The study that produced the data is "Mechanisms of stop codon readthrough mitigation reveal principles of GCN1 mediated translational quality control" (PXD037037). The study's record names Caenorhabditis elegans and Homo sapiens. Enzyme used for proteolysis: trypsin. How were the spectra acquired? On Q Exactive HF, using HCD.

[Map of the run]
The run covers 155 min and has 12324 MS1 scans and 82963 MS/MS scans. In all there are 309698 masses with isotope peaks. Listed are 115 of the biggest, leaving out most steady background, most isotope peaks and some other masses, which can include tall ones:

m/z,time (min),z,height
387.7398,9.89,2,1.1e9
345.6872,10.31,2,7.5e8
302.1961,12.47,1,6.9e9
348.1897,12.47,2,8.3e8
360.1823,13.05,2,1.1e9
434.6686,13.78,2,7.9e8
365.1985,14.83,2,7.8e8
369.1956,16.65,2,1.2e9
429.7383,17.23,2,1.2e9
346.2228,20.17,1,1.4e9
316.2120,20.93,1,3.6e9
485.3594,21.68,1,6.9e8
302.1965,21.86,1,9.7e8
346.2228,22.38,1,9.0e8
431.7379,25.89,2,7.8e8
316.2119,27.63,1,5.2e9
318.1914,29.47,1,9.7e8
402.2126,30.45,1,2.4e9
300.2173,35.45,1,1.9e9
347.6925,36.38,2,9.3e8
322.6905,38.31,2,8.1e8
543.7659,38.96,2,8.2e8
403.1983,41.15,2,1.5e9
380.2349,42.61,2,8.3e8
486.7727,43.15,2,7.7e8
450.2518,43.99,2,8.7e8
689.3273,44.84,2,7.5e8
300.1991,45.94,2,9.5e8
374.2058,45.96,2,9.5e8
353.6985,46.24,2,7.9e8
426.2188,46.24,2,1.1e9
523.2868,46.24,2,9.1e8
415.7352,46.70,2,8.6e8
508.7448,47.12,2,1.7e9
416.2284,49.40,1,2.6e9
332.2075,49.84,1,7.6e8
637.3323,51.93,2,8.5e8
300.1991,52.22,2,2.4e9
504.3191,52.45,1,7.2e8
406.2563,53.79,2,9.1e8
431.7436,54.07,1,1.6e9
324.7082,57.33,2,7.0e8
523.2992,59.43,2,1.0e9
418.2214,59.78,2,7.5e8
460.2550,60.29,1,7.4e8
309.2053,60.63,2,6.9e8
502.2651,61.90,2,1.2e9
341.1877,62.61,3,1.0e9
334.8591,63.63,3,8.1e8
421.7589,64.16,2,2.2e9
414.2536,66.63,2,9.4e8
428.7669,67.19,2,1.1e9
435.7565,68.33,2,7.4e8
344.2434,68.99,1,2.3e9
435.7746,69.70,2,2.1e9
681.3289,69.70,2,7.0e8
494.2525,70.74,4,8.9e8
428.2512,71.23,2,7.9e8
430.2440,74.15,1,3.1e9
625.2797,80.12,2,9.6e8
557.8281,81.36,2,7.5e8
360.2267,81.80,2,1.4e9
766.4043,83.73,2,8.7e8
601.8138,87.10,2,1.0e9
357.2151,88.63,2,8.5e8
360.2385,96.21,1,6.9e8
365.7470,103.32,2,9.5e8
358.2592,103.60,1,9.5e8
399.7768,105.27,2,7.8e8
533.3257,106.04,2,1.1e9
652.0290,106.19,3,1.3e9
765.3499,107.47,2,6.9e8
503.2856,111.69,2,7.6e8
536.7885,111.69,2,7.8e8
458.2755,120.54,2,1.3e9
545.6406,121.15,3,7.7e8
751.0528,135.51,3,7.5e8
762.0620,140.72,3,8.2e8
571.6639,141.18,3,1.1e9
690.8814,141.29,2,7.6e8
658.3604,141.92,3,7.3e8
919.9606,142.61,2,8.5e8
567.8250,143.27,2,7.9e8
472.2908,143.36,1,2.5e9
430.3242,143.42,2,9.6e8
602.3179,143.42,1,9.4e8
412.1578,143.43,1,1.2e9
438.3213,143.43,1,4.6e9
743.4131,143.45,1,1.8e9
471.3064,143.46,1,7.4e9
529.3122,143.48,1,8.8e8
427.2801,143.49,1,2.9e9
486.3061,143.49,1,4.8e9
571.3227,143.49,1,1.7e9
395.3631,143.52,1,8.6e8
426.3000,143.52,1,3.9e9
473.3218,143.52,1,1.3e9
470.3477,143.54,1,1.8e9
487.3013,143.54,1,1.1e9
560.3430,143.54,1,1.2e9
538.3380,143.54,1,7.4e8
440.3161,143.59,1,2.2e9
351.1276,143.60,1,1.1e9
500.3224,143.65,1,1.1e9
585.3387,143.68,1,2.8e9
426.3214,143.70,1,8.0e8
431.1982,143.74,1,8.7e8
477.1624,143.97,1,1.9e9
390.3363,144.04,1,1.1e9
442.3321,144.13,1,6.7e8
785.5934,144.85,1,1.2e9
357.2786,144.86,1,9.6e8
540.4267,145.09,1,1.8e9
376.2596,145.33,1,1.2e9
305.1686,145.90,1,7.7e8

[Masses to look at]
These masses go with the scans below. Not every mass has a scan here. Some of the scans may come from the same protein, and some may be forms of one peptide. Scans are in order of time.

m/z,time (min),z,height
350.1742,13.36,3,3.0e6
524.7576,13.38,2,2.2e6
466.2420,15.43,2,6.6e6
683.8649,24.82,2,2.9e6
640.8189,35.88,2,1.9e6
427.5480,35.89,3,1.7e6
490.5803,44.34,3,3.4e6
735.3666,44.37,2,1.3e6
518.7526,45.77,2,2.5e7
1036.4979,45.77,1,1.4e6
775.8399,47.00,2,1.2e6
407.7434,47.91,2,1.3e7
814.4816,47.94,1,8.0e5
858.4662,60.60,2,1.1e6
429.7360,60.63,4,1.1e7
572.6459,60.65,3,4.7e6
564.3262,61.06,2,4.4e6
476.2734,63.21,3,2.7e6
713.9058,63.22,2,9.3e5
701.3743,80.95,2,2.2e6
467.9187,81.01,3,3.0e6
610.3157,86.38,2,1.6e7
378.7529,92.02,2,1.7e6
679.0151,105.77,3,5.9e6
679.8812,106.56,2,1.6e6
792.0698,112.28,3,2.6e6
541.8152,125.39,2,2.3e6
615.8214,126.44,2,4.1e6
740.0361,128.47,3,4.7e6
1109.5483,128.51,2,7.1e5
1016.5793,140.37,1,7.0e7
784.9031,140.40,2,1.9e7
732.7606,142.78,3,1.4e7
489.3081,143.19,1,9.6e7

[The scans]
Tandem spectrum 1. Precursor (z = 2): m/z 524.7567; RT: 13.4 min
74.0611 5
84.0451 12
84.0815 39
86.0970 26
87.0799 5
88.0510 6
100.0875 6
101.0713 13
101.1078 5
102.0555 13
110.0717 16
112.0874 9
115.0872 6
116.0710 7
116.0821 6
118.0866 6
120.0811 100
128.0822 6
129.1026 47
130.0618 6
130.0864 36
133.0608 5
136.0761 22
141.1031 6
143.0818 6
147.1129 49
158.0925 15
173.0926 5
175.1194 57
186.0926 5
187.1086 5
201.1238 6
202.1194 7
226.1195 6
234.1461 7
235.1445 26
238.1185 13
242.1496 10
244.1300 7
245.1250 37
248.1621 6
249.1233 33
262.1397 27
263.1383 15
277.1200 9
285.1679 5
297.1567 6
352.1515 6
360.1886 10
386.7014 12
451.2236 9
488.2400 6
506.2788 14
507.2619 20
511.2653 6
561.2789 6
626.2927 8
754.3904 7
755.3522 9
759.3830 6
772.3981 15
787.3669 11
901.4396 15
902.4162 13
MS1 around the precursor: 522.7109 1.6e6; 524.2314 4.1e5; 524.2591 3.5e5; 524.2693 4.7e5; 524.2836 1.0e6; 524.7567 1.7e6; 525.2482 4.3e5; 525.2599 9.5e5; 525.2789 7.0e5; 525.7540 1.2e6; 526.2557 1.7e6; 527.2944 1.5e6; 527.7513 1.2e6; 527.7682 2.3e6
Sequences that fit: {"FEQRPEDK": "confident"}
Annotated peaks: E-18 immonium = 84.05, K-17 immonium = 84.08, Q immonium = 101.07, K immonium = 101.11, E immonium = 102.06, R-17 immonium = 112.09, F immonium = 120.08, y1-18 = 129.10, y1-17 = 130.09, y1 = 147.11, y2-18 = 244.13, a2 = 249.12, y2 = 262.14, b2 = 277.12, y6^2+ = 386.70, y7^2+ = 451.22, y4 = 488.24, EQRP internal = 511.27, b4 = 561.28, y6-18 = 754.39, a6 = 759.38, y6 = 772.40, b6 = 787.37, y7 = 901.44

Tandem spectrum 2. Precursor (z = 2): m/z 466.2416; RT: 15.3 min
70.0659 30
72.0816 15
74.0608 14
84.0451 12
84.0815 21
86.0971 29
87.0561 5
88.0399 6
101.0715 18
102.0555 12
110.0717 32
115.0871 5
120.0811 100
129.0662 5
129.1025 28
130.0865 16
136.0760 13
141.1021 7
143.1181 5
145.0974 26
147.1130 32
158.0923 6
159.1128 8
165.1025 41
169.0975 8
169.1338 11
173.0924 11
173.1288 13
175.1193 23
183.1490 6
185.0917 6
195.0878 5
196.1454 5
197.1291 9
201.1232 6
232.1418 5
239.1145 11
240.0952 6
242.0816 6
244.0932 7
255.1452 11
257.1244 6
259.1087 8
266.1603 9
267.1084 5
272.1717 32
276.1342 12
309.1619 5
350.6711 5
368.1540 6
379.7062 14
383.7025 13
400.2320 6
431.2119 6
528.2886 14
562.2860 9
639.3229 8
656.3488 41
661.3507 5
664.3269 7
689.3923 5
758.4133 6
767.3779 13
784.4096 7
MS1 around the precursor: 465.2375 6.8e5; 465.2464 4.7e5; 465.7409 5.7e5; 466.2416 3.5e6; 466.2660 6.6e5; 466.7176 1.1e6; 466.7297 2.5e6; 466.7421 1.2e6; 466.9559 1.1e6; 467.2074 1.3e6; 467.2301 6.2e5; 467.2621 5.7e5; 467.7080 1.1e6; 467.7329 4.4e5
Sequences that fit: {"FQQQQPR": "confident"}
Annotated peaks: P immonium = 70.07, Q-17 immonium = 84.05, Q immonium = 101.07, F immonium = 120.08, y1-17 = 158.09, y1 = 175.12, y2-17 = 255.15, b2-17 = 259.11, y2 = 272.17, b2 = 276.13, y3 = 400.23, y4 = 528.29, y5-17 = 639.32, y5 = 656.35, y6-17 = 767.38, y6 = 784.41

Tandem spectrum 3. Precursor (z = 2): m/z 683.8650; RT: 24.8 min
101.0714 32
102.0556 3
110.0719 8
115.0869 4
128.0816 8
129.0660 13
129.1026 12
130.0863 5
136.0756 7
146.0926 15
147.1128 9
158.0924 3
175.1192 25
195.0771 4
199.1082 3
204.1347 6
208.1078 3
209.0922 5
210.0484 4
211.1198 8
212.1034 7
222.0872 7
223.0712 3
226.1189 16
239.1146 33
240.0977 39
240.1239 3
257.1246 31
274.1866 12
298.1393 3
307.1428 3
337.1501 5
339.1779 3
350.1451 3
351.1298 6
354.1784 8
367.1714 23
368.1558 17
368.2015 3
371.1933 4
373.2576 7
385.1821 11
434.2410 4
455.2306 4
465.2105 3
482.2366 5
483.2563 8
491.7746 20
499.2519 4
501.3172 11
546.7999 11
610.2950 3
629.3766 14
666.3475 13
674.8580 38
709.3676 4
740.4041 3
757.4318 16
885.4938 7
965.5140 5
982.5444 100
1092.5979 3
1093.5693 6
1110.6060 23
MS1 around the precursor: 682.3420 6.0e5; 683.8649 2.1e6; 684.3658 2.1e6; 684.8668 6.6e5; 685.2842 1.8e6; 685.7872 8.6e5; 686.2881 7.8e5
Sequences that fit: {"QQQPQQQQVVR": "confident"}
Annotated peaks: a1 = 101.07, y1-17 = 158.09, y1 = 175.12, QP internal = 226.12, b2-18 = 239.11, b2-17 = 240.10, b2 = 257.12, y2 = 274.19, QQP internal = 354.18, b3-18 = 367.17, b3-17 = 368.16, y3 = 373.26, b3 = 385.18, b4-17 = 465.21, b4 = 482.24, y8-17^2+ = 483.26, y8^2+ = 491.77, y4 = 501.32, b5 = 610.30, y5 = 629.38, prec-18^2+ = 674.86, PQQQQV internal = 709.37, y6-17 = 740.40, y6 = 757.43, y7 = 885.49, y8-17 = 965.51, y8 = 982.54, y9-17 = 1093.57, y9 = 1110.61

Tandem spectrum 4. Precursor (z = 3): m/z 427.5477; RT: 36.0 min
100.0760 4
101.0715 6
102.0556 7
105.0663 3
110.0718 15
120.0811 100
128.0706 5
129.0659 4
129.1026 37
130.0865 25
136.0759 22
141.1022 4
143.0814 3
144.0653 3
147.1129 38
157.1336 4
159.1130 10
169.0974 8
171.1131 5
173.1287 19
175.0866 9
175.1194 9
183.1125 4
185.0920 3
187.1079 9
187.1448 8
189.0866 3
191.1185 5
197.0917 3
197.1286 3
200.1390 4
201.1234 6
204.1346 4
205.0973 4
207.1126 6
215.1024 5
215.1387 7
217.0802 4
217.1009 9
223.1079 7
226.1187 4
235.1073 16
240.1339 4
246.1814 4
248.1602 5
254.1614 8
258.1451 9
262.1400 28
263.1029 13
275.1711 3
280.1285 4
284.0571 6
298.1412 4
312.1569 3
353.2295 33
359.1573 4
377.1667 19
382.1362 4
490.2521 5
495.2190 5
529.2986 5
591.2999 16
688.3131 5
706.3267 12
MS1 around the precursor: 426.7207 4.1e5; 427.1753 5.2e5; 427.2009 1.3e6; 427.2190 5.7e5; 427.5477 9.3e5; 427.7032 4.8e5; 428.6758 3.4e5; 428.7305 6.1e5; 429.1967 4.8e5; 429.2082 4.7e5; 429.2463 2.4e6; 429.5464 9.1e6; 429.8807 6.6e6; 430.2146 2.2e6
Sequences that fit: {"RPVPYDDYQK": "fairly confident"}
Annotated peaks: Q immonium = 101.07, y1-18 = 129.10, y1-17 = 130.09, Y immonium = 136.08, y1 = 147.11, b2 = 254.16, y2-17 = 258.15, y2 = 275.17, b3 = 353.23, b8-17^2+ = 495.22

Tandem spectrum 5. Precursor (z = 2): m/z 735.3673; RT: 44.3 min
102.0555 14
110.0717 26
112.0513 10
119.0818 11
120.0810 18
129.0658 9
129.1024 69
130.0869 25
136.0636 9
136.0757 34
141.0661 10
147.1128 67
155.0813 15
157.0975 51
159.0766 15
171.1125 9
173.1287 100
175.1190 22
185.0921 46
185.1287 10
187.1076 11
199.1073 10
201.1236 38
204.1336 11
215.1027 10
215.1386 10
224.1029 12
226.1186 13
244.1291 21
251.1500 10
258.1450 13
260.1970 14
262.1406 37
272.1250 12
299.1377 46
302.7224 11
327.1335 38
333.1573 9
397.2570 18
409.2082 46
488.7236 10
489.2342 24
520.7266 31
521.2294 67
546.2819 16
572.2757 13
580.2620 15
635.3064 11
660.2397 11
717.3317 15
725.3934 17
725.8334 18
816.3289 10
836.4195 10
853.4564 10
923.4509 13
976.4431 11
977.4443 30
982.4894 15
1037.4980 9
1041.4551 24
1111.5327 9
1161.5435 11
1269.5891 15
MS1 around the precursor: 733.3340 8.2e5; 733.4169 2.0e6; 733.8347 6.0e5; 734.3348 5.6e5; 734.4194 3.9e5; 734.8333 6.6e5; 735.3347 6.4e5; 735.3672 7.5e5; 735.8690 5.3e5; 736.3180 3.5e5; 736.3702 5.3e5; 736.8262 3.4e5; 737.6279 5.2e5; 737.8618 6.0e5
Sequences that fit: {"SLGTEEQEAQHIK": "confident"}
Annotated peaks: E immonium = 102.06, H immonium = 110.07, y1-18 = 129.10, y1-17 = 130.09, y1 = 147.11, a2 = 173.13, b2 = 201.12, b3 = 258.15, y2 = 260.20, y3 = 397.26, y11^2+ = 635.31, y6 = 725.39, y7-17 = 836.42, y7 = 853.46, y8 = 982.49, y9 = 1111.53

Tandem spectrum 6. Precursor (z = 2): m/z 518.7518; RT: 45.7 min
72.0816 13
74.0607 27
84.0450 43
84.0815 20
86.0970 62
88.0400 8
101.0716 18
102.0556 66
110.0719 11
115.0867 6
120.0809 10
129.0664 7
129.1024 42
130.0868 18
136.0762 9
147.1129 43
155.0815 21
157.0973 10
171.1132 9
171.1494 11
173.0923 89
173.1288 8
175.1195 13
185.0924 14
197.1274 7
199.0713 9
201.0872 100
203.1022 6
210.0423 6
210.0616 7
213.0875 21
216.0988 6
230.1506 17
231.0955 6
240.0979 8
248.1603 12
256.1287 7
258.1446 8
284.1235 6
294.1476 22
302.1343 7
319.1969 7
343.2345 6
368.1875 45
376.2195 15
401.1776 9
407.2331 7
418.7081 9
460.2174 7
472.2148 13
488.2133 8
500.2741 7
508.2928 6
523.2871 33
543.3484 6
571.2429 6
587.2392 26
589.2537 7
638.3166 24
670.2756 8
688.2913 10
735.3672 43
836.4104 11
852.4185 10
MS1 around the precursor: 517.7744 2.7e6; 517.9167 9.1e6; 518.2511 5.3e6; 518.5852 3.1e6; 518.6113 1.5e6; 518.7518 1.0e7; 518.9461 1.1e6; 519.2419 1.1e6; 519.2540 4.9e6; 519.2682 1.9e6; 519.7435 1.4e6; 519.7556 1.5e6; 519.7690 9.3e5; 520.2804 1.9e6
Sequences that fit: {"AETPDFGATK": "confident"}
Annotated peaks: T immonium = 74.06, E-18 immonium = 84.05, K-17 immonium = 84.08, D immonium = 88.04, GA-28 internal = 101.07, E immonium = 102.06, F immonium = 120.08, GA internal = 129.07, y1-18 = 129.10, y1-17 = 130.09, y1 = 147.11, a2 = 173.09, PD-28 internal = 185.09, b2 = 201.09, ET-28 internal = 203.10, PD internal = 213.09, y2-18 = 230.15, ET internal = 231.10, y2 = 248.16, b3-18 = 284.12, b3 = 302.13, y3 = 319.20, y7^2+ = 368.19, y4 = 376.22, y8^2+ = 418.71, PDFGA internal = 488.21, y5 = 523.29, y6 = 638.32, y7 = 735.37, y8 = 836.41

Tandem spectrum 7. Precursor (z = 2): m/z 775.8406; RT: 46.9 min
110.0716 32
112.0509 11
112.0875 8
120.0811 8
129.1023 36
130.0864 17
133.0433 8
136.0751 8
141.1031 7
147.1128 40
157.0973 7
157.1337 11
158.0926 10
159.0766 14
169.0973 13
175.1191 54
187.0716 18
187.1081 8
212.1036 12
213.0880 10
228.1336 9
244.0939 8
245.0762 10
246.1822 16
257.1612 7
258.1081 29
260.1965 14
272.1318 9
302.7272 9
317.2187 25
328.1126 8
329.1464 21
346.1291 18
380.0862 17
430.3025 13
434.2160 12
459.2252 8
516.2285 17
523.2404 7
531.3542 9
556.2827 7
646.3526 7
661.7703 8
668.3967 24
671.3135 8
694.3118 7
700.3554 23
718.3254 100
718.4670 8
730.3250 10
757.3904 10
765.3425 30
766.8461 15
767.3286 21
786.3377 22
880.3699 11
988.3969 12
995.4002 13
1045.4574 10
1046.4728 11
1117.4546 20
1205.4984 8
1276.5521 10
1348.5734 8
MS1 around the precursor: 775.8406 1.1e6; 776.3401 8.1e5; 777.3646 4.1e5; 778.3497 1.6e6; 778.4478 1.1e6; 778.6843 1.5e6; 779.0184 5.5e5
Sequences that fit: {"DAAAARDDAMEC(+57.02)VR": "confident"}
Annotated peaks: R-17 immonium = 112.09, C(cam) immonium = 133.04, y1-17 = 158.09, a2 = 159.08, y1 = 175.12, b2 = 187.07, y2-17 = 257.16, b3 = 258.11, b4 = 329.15, y3 = 434.22, b6 = 556.28, b7 = 671.31, y5 = 694.31, y13^2+ = 718.33, y6 = 765.34, prec-18^2+ = 766.85, prec-17^2+ = 767.33, b8 = 786.34, y7 = 880.37, b10 = 988.40, y8 = 995.40, b11 = 1117.45, y10-17 = 1205.50, y11-17 = 1276.55

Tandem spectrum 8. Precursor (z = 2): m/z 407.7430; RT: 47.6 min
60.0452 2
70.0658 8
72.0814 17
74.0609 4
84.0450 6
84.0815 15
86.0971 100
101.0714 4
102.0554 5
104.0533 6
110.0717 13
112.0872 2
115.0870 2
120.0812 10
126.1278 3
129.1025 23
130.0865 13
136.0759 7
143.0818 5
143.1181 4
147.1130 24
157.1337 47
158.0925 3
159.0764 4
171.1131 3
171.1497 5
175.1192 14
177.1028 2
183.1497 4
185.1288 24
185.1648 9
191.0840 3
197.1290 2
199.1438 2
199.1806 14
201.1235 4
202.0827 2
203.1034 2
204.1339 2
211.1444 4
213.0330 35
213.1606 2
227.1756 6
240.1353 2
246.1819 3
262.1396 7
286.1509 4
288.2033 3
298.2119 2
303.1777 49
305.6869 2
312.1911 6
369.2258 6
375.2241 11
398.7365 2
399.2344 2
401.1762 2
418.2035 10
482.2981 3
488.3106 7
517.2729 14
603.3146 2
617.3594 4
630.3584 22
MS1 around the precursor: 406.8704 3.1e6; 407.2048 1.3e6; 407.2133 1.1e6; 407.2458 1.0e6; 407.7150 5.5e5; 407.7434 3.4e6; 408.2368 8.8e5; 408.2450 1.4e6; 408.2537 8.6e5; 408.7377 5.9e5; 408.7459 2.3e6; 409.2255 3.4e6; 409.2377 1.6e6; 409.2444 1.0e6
Sequences that fit: {"ALLVDQR": "fairly confident"}
Annotated peaks: V immonium = 72.08, Q-17 immonium = 84.05, L/I immonium = 86.10, Q immonium = 101.07, R-17 immonium = 112.09, a2 = 157.13, y1-17 = 158.09, y1 = 175.12, b2 = 185.13, LV-28 internal = 185.16, LL-28 internal = 199.18, LV internal = 213.16, LL internal = 227.18, y2-17 = 286.15, b3 = 298.21, y2 = 303.18, prec-18^2+ = 398.74, prec-17^2+ = 399.23, y3-17 = 401.18, y3 = 418.20, y4 = 517.27, y5 = 630.36

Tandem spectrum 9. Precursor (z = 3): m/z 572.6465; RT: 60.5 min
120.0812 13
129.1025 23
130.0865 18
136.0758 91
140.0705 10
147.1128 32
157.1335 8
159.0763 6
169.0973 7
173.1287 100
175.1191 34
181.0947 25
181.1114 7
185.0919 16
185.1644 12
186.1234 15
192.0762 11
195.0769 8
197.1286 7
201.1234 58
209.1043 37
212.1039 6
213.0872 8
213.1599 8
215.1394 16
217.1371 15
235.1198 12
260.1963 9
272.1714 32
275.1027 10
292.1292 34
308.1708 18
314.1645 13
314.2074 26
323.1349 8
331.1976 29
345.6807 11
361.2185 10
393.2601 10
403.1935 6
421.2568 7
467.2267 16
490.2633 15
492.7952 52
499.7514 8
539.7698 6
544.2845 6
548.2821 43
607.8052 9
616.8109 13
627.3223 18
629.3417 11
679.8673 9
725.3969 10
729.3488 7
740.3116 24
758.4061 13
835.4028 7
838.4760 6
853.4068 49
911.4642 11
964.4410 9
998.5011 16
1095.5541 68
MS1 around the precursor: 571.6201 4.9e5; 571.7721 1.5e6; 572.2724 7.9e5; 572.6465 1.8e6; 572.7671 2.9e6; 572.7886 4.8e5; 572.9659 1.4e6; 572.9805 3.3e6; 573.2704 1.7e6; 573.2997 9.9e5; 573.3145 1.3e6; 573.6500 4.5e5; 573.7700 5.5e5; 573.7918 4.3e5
Sequences that fit: {"SILVAHPSGNIHEVSR": "confident"}
Annotated peaks: a2 = 173.13, y1 = 175.12, y3^2+ = 181.11, b2 = 201.12, VAH internal = 308.17, y5^2+ = 314.16, b3 = 314.21, y3 = 361.22, LVAH internal = 421.26, y4 = 490.26, y9^2+ = 499.75, y10-17^2+ = 539.77, y10^2+ = 548.28, y11-18^2+ = 607.81, y11^2+ = 616.81, y5 = 627.32, y14^2+ = 758.41, y8 = 911.46, y9 = 998.50, y10 = 1095.55

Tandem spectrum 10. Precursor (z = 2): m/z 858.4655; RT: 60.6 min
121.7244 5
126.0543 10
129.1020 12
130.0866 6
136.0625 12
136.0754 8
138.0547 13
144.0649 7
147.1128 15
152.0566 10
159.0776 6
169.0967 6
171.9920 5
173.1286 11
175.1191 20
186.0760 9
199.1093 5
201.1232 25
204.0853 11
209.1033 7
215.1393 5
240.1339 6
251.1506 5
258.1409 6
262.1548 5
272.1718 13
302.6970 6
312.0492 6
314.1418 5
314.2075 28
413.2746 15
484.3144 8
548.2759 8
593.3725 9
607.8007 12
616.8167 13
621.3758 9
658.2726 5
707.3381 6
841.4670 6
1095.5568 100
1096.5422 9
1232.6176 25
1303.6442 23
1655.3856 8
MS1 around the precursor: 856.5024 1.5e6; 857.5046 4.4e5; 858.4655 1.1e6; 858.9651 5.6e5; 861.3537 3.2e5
The same neutral mass as scan 9, at another charge and at about the same time. The peaks in common include that scan's b2, b3, y1, y10, y10^2+ and y11^2+.
Sequences that fit: {"SILVAHPSGNIHEVSR": "fairly confident"}
Annotated peaks: a2 = 173.13, y1 = 175.12, b2 = 201.12, AH internal = 209.10, IH internal = 251.15, y2 = 262.15, b3 = 314.21, b4 = 413.27, b5 = 484.31, y10^2+ = 548.28, y11-18^2+ = 607.80, y11^2+ = 616.82, b6 = 621.38, y10 = 1095.56, y11 = 1232.62, y12 = 1303.64

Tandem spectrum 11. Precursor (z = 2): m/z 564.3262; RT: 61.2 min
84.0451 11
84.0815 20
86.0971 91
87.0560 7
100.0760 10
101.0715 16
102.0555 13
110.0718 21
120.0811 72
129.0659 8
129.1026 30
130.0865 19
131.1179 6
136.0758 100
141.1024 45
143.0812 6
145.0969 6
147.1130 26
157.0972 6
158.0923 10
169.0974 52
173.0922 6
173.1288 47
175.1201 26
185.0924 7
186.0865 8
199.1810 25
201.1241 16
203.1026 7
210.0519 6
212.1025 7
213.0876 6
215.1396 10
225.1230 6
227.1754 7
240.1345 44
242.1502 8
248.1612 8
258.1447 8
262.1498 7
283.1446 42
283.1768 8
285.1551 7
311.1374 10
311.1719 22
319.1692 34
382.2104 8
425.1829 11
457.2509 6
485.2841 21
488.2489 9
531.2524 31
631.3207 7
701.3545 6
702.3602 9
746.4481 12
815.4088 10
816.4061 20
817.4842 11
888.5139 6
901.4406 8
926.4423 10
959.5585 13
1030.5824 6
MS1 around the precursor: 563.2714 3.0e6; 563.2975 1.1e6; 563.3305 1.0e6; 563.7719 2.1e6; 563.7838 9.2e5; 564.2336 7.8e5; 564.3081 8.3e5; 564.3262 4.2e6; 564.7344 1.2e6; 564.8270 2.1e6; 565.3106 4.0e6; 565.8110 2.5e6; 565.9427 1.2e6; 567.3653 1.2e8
Sequences that fit: {"PAAAAGLSAVATK": "confident"}
Annotated peaks: K-17 immonium = 84.08, L/I immonium = 86.10, y1-18 = 129.10, y1-17 = 130.09, a2 = 141.10, y1 = 147.11, b2 = 169.10, b3 = 240.13, AGL internal = 242.15, y2 = 248.16, GLS internal = 258.14, a4 = 283.18, AAAA internal = 285.16, b4 = 311.17, b5 = 382.21, y8 = 746.45, y9 = 817.48, y10 = 888.51, y11 = 959.56, y12 = 1030.58

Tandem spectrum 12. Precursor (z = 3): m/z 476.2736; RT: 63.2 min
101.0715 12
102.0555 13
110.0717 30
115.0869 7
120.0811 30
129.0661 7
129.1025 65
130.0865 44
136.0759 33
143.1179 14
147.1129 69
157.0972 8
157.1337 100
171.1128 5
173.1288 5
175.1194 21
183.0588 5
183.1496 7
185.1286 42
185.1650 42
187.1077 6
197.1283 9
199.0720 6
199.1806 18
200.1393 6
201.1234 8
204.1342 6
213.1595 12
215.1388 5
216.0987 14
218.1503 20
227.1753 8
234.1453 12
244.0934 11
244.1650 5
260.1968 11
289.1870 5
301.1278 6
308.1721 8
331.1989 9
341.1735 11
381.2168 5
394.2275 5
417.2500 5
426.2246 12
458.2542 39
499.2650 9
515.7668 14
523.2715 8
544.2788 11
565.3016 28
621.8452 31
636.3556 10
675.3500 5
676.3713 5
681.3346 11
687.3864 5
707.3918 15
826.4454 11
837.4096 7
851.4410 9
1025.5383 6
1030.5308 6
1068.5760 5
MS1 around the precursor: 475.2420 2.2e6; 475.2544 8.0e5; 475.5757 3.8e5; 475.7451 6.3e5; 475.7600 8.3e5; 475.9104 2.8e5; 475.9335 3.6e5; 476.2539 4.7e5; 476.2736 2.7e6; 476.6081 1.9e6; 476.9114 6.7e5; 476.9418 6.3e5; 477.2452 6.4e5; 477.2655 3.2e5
Sequences that fit: {"ALLVDQRVDQAAK": "confident"}
Annotated peaks: Q immonium = 101.07, y1-18 = 129.10, y1-17 = 130.09, y1 = 147.11, a2 = 157.13, b2 = 185.13, LV-28 internal = 185.17, LL-28 internal = 199.18, y2-18 = 200.14, y2-17 = 201.12, LV internal = 213.16, DQ-28 internal = 216.10, y2 = 218.15, LL internal = 227.18, DQ internal = 244.09, y3 = 289.19, y7^2+ = 394.23, y4 = 417.25, y8^2+ = 458.25, VDQR internal = 499.27, y9^2+ = 515.77, y10^2+ = 565.30, y11^2+ = 621.85, y9 = 1030.53

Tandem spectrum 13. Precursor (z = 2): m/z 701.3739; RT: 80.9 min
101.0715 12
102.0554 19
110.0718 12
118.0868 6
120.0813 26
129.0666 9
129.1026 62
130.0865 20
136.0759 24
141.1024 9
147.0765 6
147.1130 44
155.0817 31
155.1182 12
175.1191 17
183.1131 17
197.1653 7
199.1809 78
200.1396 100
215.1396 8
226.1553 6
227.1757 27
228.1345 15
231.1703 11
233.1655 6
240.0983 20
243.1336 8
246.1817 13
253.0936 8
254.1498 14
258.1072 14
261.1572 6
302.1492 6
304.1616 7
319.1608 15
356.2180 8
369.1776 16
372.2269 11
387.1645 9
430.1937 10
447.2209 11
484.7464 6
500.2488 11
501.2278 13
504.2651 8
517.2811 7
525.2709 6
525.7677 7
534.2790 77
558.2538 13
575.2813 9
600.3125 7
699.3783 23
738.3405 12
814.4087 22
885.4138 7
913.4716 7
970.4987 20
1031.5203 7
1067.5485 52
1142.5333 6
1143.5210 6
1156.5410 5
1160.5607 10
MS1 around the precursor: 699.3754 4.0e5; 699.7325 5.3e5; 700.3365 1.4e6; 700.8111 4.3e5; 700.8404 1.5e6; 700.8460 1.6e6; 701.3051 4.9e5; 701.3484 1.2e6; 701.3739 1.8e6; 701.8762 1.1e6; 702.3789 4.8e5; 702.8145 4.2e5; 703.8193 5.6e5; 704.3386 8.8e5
Sequences that fit: {"KLEGNGWIEEVK": "fairly confident"}
Annotated peaks: E immonium = 102.06, y1-18 = 129.10, y1-17 = 130.09, y1 = 147.11, y2 = 246.18, y4 = 504.27, b5-17 = 525.27, y9 = 1031.52, y10 = 1160.56

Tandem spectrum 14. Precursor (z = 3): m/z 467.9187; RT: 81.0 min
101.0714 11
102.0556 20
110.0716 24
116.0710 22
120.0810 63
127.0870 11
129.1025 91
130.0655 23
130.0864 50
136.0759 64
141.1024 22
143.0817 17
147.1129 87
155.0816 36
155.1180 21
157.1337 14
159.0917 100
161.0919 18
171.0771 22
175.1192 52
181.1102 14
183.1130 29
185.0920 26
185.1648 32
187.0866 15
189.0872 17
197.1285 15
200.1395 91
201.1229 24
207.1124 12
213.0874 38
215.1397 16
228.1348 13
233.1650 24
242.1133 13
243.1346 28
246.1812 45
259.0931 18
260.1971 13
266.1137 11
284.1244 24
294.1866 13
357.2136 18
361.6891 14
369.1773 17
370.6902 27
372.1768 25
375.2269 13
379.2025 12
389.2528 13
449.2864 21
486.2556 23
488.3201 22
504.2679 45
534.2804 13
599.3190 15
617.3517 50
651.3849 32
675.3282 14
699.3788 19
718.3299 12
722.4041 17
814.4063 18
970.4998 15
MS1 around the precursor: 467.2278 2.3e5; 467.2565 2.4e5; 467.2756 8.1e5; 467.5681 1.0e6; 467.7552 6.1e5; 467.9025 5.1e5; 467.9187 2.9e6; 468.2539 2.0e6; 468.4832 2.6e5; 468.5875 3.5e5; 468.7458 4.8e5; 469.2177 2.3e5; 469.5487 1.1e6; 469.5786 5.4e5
The same neutral mass as scan 13, at another charge and at about the same time. Shared peaks include that scan's y1, y2 and y4.
Sequences that fit: {"KLEGNGWIEEVK": "confident"}
Annotated peaks: E immonium = 102.06, y1-18 = 129.10, y1-17 = 130.09, y1 = 147.11, W immonium = 159.09, y2 = 246.18, y3-18 = 357.21, IEE internal = 372.18, y3 = 375.23, y4-18 = 486.26, y4 = 504.27, b6 = 599.32, y5 = 617.35

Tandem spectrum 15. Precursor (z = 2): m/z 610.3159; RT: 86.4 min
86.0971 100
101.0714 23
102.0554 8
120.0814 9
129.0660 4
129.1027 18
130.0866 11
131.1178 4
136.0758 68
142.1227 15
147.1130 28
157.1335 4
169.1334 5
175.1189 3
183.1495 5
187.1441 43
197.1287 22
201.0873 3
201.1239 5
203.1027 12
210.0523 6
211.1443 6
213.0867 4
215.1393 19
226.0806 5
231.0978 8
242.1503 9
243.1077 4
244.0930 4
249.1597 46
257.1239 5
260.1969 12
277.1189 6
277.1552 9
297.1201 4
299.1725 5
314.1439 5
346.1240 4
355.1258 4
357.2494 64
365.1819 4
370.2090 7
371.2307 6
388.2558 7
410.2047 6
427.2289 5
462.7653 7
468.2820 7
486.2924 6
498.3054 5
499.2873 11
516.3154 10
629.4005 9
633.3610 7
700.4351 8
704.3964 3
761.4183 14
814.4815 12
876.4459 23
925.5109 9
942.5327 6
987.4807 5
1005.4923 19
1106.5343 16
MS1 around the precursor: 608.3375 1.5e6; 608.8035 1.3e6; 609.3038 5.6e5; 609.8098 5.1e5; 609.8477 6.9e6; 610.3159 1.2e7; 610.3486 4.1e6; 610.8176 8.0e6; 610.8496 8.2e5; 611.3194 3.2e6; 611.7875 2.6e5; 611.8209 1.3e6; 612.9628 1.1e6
Sequences that fit: {"ITEDGAFEPLK": "confident"}
Annotated peaks: L/I immonium = 86.10, GA-28 internal = 101.07, E immonium = 102.06, F immonium = 120.08, GA internal = 129.07, y1-18 = 129.10, y1-17 = 130.09, y1 = 147.11, PL-28 internal = 183.15, a2 = 187.14, b2-18 = 197.13, TE-28 internal = 203.10, PL internal = 211.14, TE-18 internal = 213.09, b2 = 215.14, TE internal = 231.10, DGA internal = 244.09, y2 = 260.20, FE internal = 277.12, TED internal = 346.12, y3 = 357.25, y4-18 = 468.28, y4 = 486.29, y5 = 633.36, y6 = 704.40, y7 = 761.42, y8 = 876.45, y9-18 = 987.48, y9 = 1005.49, y10 = 1106.53
Likely interfering peptide: YLQNAIQQLK (2+), giving b2 = 277.16, y3 = 388.26, y4 = 516.32, y5 = 629.40, y6 = 700.44, y7 = 814.48, y8 = 942.53

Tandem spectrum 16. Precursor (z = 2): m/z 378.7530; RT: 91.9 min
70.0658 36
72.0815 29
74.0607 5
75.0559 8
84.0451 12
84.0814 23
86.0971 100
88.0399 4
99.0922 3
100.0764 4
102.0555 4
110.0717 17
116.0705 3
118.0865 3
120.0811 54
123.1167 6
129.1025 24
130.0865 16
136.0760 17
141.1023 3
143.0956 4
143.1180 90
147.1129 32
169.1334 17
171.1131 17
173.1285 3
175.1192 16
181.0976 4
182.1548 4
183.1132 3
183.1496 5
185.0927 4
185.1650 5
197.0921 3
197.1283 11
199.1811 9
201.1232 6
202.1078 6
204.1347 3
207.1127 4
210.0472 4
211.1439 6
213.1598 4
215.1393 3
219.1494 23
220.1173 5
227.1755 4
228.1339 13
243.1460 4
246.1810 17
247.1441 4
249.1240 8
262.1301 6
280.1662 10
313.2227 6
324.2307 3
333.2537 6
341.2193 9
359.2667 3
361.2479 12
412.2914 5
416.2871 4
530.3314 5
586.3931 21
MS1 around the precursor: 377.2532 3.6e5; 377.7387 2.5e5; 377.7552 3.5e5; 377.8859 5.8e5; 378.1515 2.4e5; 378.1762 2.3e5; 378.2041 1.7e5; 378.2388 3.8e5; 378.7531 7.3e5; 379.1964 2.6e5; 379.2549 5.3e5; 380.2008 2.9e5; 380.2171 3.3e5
Sequences that fit: {"GIGLGLVK": "confident"}
Annotated peaks: V immonium = 72.08, K-17 immonium = 84.08, L/I immonium = 86.10, y1-18 = 129.10, y1-17 = 130.09, a2 = 143.12, y1 = 147.11, b2 = 171.11, LV-28 internal = 185.17, LV internal = 213.16, b3 = 228.13, y2 = 246.18, a4 = 313.22, b4 = 341.22, y3 = 359.27, y4 = 416.29, y6 = 586.39

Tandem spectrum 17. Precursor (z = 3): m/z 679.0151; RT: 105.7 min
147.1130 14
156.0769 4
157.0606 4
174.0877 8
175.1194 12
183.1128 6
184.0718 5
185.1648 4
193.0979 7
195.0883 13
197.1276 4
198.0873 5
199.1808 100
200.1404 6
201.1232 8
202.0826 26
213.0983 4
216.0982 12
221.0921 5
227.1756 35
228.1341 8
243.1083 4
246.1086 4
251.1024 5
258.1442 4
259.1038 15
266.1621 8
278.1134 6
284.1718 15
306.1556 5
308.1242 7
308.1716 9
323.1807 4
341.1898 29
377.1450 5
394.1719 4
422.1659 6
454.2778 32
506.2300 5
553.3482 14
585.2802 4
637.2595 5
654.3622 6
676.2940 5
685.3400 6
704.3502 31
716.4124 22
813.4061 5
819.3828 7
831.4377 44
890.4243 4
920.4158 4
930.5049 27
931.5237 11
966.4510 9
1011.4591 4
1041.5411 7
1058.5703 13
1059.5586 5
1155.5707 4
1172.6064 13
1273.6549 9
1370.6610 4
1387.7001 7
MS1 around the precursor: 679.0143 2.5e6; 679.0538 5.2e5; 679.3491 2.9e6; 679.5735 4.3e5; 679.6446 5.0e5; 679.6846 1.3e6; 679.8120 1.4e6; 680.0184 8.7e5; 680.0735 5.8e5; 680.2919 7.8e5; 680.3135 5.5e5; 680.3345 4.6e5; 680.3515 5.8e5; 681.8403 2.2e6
Sequences that fit: {"LLNSGYNTNQVDYVLGHK": "confident"}
Annotated peaks: y1 = 147.11, NS-28 internal = 174.09, NS-18 internal = 184.07, GY-28 internal = 193.10, GH internal = 195.09, NT-18 internal = 198.09, a2 = 199.18, LN-28 internal = 200.14, NS internal = 202.08, NT internal = 216.10, GY internal = 221.09, b2 = 227.18, LN internal = 228.13, NQ internal = 243.11, NSG internal = 259.10, y2-18 = 266.16, YN internal = 278.11, y2 = 284.17, SGY internal = 308.12, LGH internal = 308.17, y3-18 = 323.18, y3 = 341.19, NSGY internal = 422.17, y4 = 454.28, y5 = 553.35, y6 = 716.41, y7 = 831.44, y8 = 930.50, y9-17 = 1041.54, y9 = 1058.57, y10-17 = 1155.57, y10 = 1172.61, y11 = 1273.65, y12-17 = 1370.66, y12 = 1387.70

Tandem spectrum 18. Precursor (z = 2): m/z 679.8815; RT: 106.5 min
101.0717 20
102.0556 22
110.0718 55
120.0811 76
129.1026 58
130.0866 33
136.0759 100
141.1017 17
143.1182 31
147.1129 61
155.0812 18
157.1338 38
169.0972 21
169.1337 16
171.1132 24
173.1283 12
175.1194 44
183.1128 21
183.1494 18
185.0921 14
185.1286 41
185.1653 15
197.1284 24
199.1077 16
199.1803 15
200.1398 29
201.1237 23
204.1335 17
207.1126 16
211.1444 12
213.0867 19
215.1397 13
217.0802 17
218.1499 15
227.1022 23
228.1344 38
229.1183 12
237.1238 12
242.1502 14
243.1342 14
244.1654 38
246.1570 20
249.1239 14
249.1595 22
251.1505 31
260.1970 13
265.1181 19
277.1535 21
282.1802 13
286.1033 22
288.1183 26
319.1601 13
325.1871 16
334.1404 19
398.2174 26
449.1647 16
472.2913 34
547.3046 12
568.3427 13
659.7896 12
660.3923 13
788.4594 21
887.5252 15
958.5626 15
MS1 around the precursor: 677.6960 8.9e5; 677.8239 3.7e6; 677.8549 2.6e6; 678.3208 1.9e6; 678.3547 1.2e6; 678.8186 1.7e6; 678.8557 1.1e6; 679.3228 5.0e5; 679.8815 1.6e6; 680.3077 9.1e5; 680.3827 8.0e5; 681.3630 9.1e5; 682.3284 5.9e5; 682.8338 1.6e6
Sequences that fit: {"LATDAVQLDLTAK": "confident"}
Annotated peaks: Q immonium = 101.07, y1-18 = 129.10, y1-17 = 130.09, y1 = 147.11, a2 = 157.13, b2 = 185.13, y2-18 = 200.14, y2-17 = 201.12, y2 = 218.15, y5 = 547.30, y6 = 660.39, y7 = 788.46, y8 = 887.53, y9 = 958.56

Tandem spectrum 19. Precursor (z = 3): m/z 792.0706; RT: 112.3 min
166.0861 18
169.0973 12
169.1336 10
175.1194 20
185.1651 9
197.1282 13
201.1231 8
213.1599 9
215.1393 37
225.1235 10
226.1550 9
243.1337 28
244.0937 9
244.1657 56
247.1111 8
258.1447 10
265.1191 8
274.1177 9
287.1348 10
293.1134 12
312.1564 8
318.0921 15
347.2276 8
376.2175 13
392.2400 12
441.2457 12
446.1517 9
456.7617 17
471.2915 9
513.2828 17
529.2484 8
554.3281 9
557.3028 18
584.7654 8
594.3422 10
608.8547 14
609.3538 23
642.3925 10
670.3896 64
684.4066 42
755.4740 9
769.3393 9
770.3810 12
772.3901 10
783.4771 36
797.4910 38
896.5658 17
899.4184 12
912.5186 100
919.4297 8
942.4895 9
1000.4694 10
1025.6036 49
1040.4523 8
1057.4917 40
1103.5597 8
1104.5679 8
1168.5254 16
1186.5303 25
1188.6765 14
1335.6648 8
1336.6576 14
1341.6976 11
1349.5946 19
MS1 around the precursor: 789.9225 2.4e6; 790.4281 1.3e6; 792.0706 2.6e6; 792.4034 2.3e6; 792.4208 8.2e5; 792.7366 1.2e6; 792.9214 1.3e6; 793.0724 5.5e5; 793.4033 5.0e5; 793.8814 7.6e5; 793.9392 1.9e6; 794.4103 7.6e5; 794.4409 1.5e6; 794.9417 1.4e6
Sequences that fit: {"RTELGIIELYEGTEEQHTQK": "confident"}
Annotated peaks: EL-28 internal = 215.14, EL-18 internal = 225.12, EL internal = 243.13, y2-17 = 258.14, YE-28 internal = 265.12, YE internal = 293.11, y3 = 376.22, b7^2+ = 392.24, b8^2+ = 456.76, y4 = 513.28, y9^2+ = 529.25, b5 = 557.30, y10-18^2+ = 584.77, a6 = 642.39, b6 = 670.39, a7 = 755.47, y6 = 770.38, b7 = 783.48, y7 = 899.42, b8 = 912.52, y8 = 1000.47, b9 = 1025.60, y9-17 = 1040.45, y9 = 1057.49, y10-18 = 1168.53, y10 = 1186.53, b10 = 1188.68, y11 = 1349.59

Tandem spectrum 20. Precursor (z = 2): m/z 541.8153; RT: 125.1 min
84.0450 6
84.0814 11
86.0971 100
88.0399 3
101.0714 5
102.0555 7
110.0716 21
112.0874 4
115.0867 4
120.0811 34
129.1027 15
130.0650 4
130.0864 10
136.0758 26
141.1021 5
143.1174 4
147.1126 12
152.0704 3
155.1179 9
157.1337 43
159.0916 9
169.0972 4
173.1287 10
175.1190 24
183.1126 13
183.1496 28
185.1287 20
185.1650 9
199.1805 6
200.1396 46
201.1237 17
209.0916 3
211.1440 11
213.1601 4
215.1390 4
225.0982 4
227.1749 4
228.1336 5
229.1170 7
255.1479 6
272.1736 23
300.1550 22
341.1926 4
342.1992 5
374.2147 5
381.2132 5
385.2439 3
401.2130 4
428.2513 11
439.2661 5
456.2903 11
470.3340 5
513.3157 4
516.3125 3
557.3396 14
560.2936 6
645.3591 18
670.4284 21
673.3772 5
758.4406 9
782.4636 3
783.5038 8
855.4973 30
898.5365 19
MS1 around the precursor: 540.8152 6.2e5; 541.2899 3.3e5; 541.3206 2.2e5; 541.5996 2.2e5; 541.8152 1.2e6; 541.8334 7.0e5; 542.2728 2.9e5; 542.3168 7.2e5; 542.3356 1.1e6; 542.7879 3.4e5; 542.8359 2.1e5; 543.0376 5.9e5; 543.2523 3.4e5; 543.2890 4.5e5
Sequences that fit: {"NLPIEEVLR": "confident"}
Annotated peaks: E-18 immonium = 84.05, L/I immonium = 86.10, E immonium = 102.06, R-17 immonium = 112.09, y1 = 175.12, a2 = 200.14, b2 = 228.13, y7^2+ = 428.25, y4 = 516.31, y5 = 645.36, y6 = 758.44, y7 = 855.50

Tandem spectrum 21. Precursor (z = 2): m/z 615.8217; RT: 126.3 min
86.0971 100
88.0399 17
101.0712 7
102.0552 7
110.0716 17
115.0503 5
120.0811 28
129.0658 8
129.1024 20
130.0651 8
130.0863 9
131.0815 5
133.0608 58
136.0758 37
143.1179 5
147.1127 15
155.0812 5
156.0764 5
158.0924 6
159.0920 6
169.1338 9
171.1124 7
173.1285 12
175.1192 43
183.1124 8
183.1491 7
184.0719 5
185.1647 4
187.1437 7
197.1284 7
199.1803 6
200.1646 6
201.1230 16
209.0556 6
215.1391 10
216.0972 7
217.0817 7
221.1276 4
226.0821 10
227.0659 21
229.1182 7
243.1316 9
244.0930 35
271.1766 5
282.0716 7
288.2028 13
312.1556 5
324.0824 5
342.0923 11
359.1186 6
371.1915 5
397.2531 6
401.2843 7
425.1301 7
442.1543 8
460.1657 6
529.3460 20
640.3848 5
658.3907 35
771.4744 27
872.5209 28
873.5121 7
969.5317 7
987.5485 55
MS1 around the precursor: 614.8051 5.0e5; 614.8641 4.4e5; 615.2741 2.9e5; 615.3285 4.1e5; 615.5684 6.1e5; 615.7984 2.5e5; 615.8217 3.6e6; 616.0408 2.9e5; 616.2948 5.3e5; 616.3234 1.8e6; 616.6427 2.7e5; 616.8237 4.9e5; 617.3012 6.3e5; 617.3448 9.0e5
Sequences that fit: {"DQDTLEQLLR": "confident"}
Annotated peaks: L/I immonium = 86.10, a1 = 88.04, Q immonium = 101.07, E immonium = 102.06, y1-17 = 158.09, y1 = 175.12, TL-28 internal = 187.14, TL-18 internal = 197.13, TL internal = 215.14, a2 = 216.10, DT internal = 217.08, b2-18 = 226.08, b2-17 = 227.07, b2 = 244.09, y2-17 = 271.18, y2 = 288.20, b3-17 = 342.09, b3 = 359.12, LEQ internal = 371.19, y3 = 401.28, b4-18 = 442.15, b4 = 460.17, y4 = 529.35, y5-18 = 640.38, y5 = 658.39, y6 = 771.47, y7 = 872.52, y8-18 = 969.53, y8 = 987.55

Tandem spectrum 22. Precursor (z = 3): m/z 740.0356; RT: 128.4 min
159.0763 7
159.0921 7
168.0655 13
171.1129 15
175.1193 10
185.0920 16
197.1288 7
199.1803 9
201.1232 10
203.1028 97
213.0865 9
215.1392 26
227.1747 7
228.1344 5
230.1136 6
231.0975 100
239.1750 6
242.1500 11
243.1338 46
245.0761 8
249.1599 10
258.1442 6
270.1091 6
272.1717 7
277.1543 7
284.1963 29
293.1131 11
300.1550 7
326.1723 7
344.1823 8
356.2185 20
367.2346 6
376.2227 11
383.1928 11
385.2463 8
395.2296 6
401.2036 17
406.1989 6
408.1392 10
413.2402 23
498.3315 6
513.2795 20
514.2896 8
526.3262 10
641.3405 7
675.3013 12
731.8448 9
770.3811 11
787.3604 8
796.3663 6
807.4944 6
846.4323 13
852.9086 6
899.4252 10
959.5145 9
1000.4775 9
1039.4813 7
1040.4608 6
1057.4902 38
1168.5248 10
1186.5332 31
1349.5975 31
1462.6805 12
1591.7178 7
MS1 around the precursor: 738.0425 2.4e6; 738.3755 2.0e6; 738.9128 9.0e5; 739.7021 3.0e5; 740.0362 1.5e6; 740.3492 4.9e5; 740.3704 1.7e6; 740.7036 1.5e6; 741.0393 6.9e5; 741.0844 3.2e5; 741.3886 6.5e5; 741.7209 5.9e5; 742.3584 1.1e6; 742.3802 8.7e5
Relative to scan 19, the neutral mass is about 156.10 Da lighter. Shared peaks include scan 19's y3, y4, y6, y7, y8, y9, y10 and y11. Shifted by that mass: scan 19's b5 to 401.20 (b4 here), b6 to 514.29 (b5 here).
Sequences that fit: {"TELGIIELYEGTEEQHTQK": "confident"}
Annotated peaks: GT internal = 159.08, LG internal = 171.11, II-28 internal = 199.18, a2 = 203.10, b2-18 = 213.09, EL-28 internal = 215.14, II internal = 227.17, TQ internal = 230.11, b2 = 231.10, EL internal = 243.13, LY-28 internal = 249.16, y2-17 = 258.14, LY internal = 277.15, LGI internal = 284.20, YE internal = 293.11, ELG internal = 300.16, b3-18 = 326.17, b3 = 344.18, IIE internal = 356.22, y3 = 376.22, b4-18 = 383.19, b4 = 401.20, ELY internal = 406.20, ELGI internal = 413.24, y4 = 513.28, b5 = 514.29, y5 = 641.34, y11^2+ = 675.30, y12^2+ = 731.84, y6 = 770.38, y13-18^2+ = 787.36, y13^2+ = 796.37, y14^2+ = 852.91, y7 = 899.43, y8 = 1000.48, y9-18 = 1039.48, y9-17 = 1040.46, y9 = 1057.49, y10-18 = 1168.52, y10 = 1186.53, y11 = 1349.60, y12 = 1462.68, y13 = 1591.72

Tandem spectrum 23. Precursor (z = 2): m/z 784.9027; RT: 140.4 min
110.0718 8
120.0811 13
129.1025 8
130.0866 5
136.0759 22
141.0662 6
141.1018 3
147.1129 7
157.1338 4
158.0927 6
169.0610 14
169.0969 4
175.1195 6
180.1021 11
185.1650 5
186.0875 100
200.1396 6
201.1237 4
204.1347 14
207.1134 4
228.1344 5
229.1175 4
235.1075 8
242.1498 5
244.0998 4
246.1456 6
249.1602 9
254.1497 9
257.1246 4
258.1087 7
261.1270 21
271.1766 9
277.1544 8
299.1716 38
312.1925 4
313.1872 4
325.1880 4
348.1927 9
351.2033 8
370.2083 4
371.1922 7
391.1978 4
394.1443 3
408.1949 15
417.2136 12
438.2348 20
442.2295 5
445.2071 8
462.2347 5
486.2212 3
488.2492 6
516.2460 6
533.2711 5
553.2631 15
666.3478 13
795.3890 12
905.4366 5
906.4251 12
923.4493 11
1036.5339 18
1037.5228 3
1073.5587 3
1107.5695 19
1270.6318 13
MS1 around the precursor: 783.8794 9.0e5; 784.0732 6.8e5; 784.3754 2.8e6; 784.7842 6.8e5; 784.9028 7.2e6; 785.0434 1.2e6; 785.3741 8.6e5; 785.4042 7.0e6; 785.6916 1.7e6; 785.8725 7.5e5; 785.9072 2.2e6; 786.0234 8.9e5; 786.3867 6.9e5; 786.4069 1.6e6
Sequences that fit: {"ANLYAIQELDSFGK": "confident"}
Annotated peaks: F immonium = 120.08, y1-18 = 129.10, y1-17 = 130.09, Y immonium = 136.08, y1 = 147.11, a2 = 158.09, b2-17 = 169.06, b2 = 186.09, NL-28 internal = 200.14, LD-28 internal = 201.12, y2 = 204.13, YA-28 internal = 207.11, NL internal = 228.13, LD internal = 229.12, YA internal = 235.11, IQ internal = 242.15, LY-28 internal = 249.16, QE internal = 258.11, a3 = 271.18, LY internal = 277.15, b3 = 299.17, AIQ internal = 313.19, LYA internal = 348.19, y3 = 351.20, IQE internal = 371.19, NLY internal = 391.20, y4 = 438.23, AIQE internal = 442.23, b4-17 = 445.21, b4 = 462.23, QELD internal = 486.22, b5-17 = 516.25, b5 = 533.27, y5 = 553.26, y6 = 666.35, y7 = 795.39, y8-18 = 905.44, y8-17 = 906.43, y8 = 923.45, y9 = 1036.53, y10 = 1107.57, y11 = 1270.63

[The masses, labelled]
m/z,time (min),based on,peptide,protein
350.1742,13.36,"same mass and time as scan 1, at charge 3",FEQRPEDK,wapl-1
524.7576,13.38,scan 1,FEQRPEDK,wapl-1
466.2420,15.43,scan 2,FQQQQPR,pqn-53
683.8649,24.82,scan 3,QQQPQQQQVVR,pqn-53
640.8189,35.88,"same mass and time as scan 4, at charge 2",RPVPYDDYQK,cebp-1
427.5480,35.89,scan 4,RPVPYDDYQK,cebp-1
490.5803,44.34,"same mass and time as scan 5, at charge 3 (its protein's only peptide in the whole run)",SLGTEEQEAQHIK,stip-1 (rests on one peptide)
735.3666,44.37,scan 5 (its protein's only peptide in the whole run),SLGTEEQEAQHIK,stip-1 (rests on one peptide)
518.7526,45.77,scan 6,AETPDFGATK,cebp-1
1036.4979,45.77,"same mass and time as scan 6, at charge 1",AETPDFGATK,cebp-1
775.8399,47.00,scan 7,DAAAARDDAMEC(+57.02)VR,cif-1
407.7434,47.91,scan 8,ALLVDQR,cif-1 (or a close relative)
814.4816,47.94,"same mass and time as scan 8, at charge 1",ALLVDQR,cif-1 (or a close relative)
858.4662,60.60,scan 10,SILVAHPSGNIHEVSR,emc-1
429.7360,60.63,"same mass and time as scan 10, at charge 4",SILVAHPSGNIHEVSR,emc-1
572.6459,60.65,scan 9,SILVAHPSGNIHEVSR,emc-1
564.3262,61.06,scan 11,PAAAAGLSAVATK,pqn-53
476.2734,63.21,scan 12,ALLVDQRVDQAAK,cif-1
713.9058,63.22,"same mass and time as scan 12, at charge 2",ALLVDQRVDQAAK,cif-1
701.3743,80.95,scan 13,KLEGNGWIEEVK,oac-14
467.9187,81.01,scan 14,KLEGNGWIEEVK,oac-14
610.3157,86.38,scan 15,ITEDGAFEPLK,emc-1
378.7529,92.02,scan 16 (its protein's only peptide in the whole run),GIGLGLVK,C55A6.3 (rests on one peptide)
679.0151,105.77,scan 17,LLNSGYNTNQVDYVLGHK,pqn-22
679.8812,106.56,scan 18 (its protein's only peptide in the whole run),LATDAVQLDLTAK,RNA polymerase II-associated protein 1 N-terminal domain-containing protein (H2L086) (rests on one peptide)
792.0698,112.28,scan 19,RTELGIIELYEGTEEQHTQK,emc-1
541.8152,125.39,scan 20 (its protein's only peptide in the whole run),NLPIEEVLR,Deoxyribonuclease TATDN2 (Q9U2Q7) (rests on one peptide)
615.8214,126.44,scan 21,DQDTLEQLLR,cebp-1
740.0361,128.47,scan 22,TELGIIELYEGTEEQHTQK,emc-1
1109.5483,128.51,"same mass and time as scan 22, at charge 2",TELGIIELYEGTEEQHTQK,emc-1
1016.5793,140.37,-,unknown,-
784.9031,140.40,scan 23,ANLYAIQELDSFGK,oac-14
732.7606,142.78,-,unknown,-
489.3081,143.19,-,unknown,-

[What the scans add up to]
- Scans 2, 3 and 11: 3 peptides of Prion-like-(Q/N-rich)-domain-bearing protein (pqn-53, Q21793). These scans cover residues 94-106, 288-294 and 305-315 of its 361 residues.
- Scans 4, 6 and 21: 3 peptides of CCAAT/enhancer-binding protein homolog 1 (cebp-1, Q18909). These scans cover residues 153-162, 169-178 and 289-298 of its 319 residues.
- Scans 7, 8 and 12: 3 peptides of COP9/Signalosome and eIF3 complex-shared subunit 1 (cif-1, Q94261). These scans cover residues 179-191 and 204-217 of its 390 residues. 1 of the peptides could also come from a close relative.
- Scans 9, 10, 15, 19 and 22: 4 peptides of ER membrane protein complex subunit 1 (emc-1, H2L0C0). These scans cover residues 196-206, 752-771 and 813-828 of its 946 residues.
- Scans 13, 14 and 23: 2 peptides of Nose resistant-to-fluoxetine protein N-terminal domain-containing protein (oac-14, Q19239). These scans cover residues 75-88 and 689-700 of its 710 residues.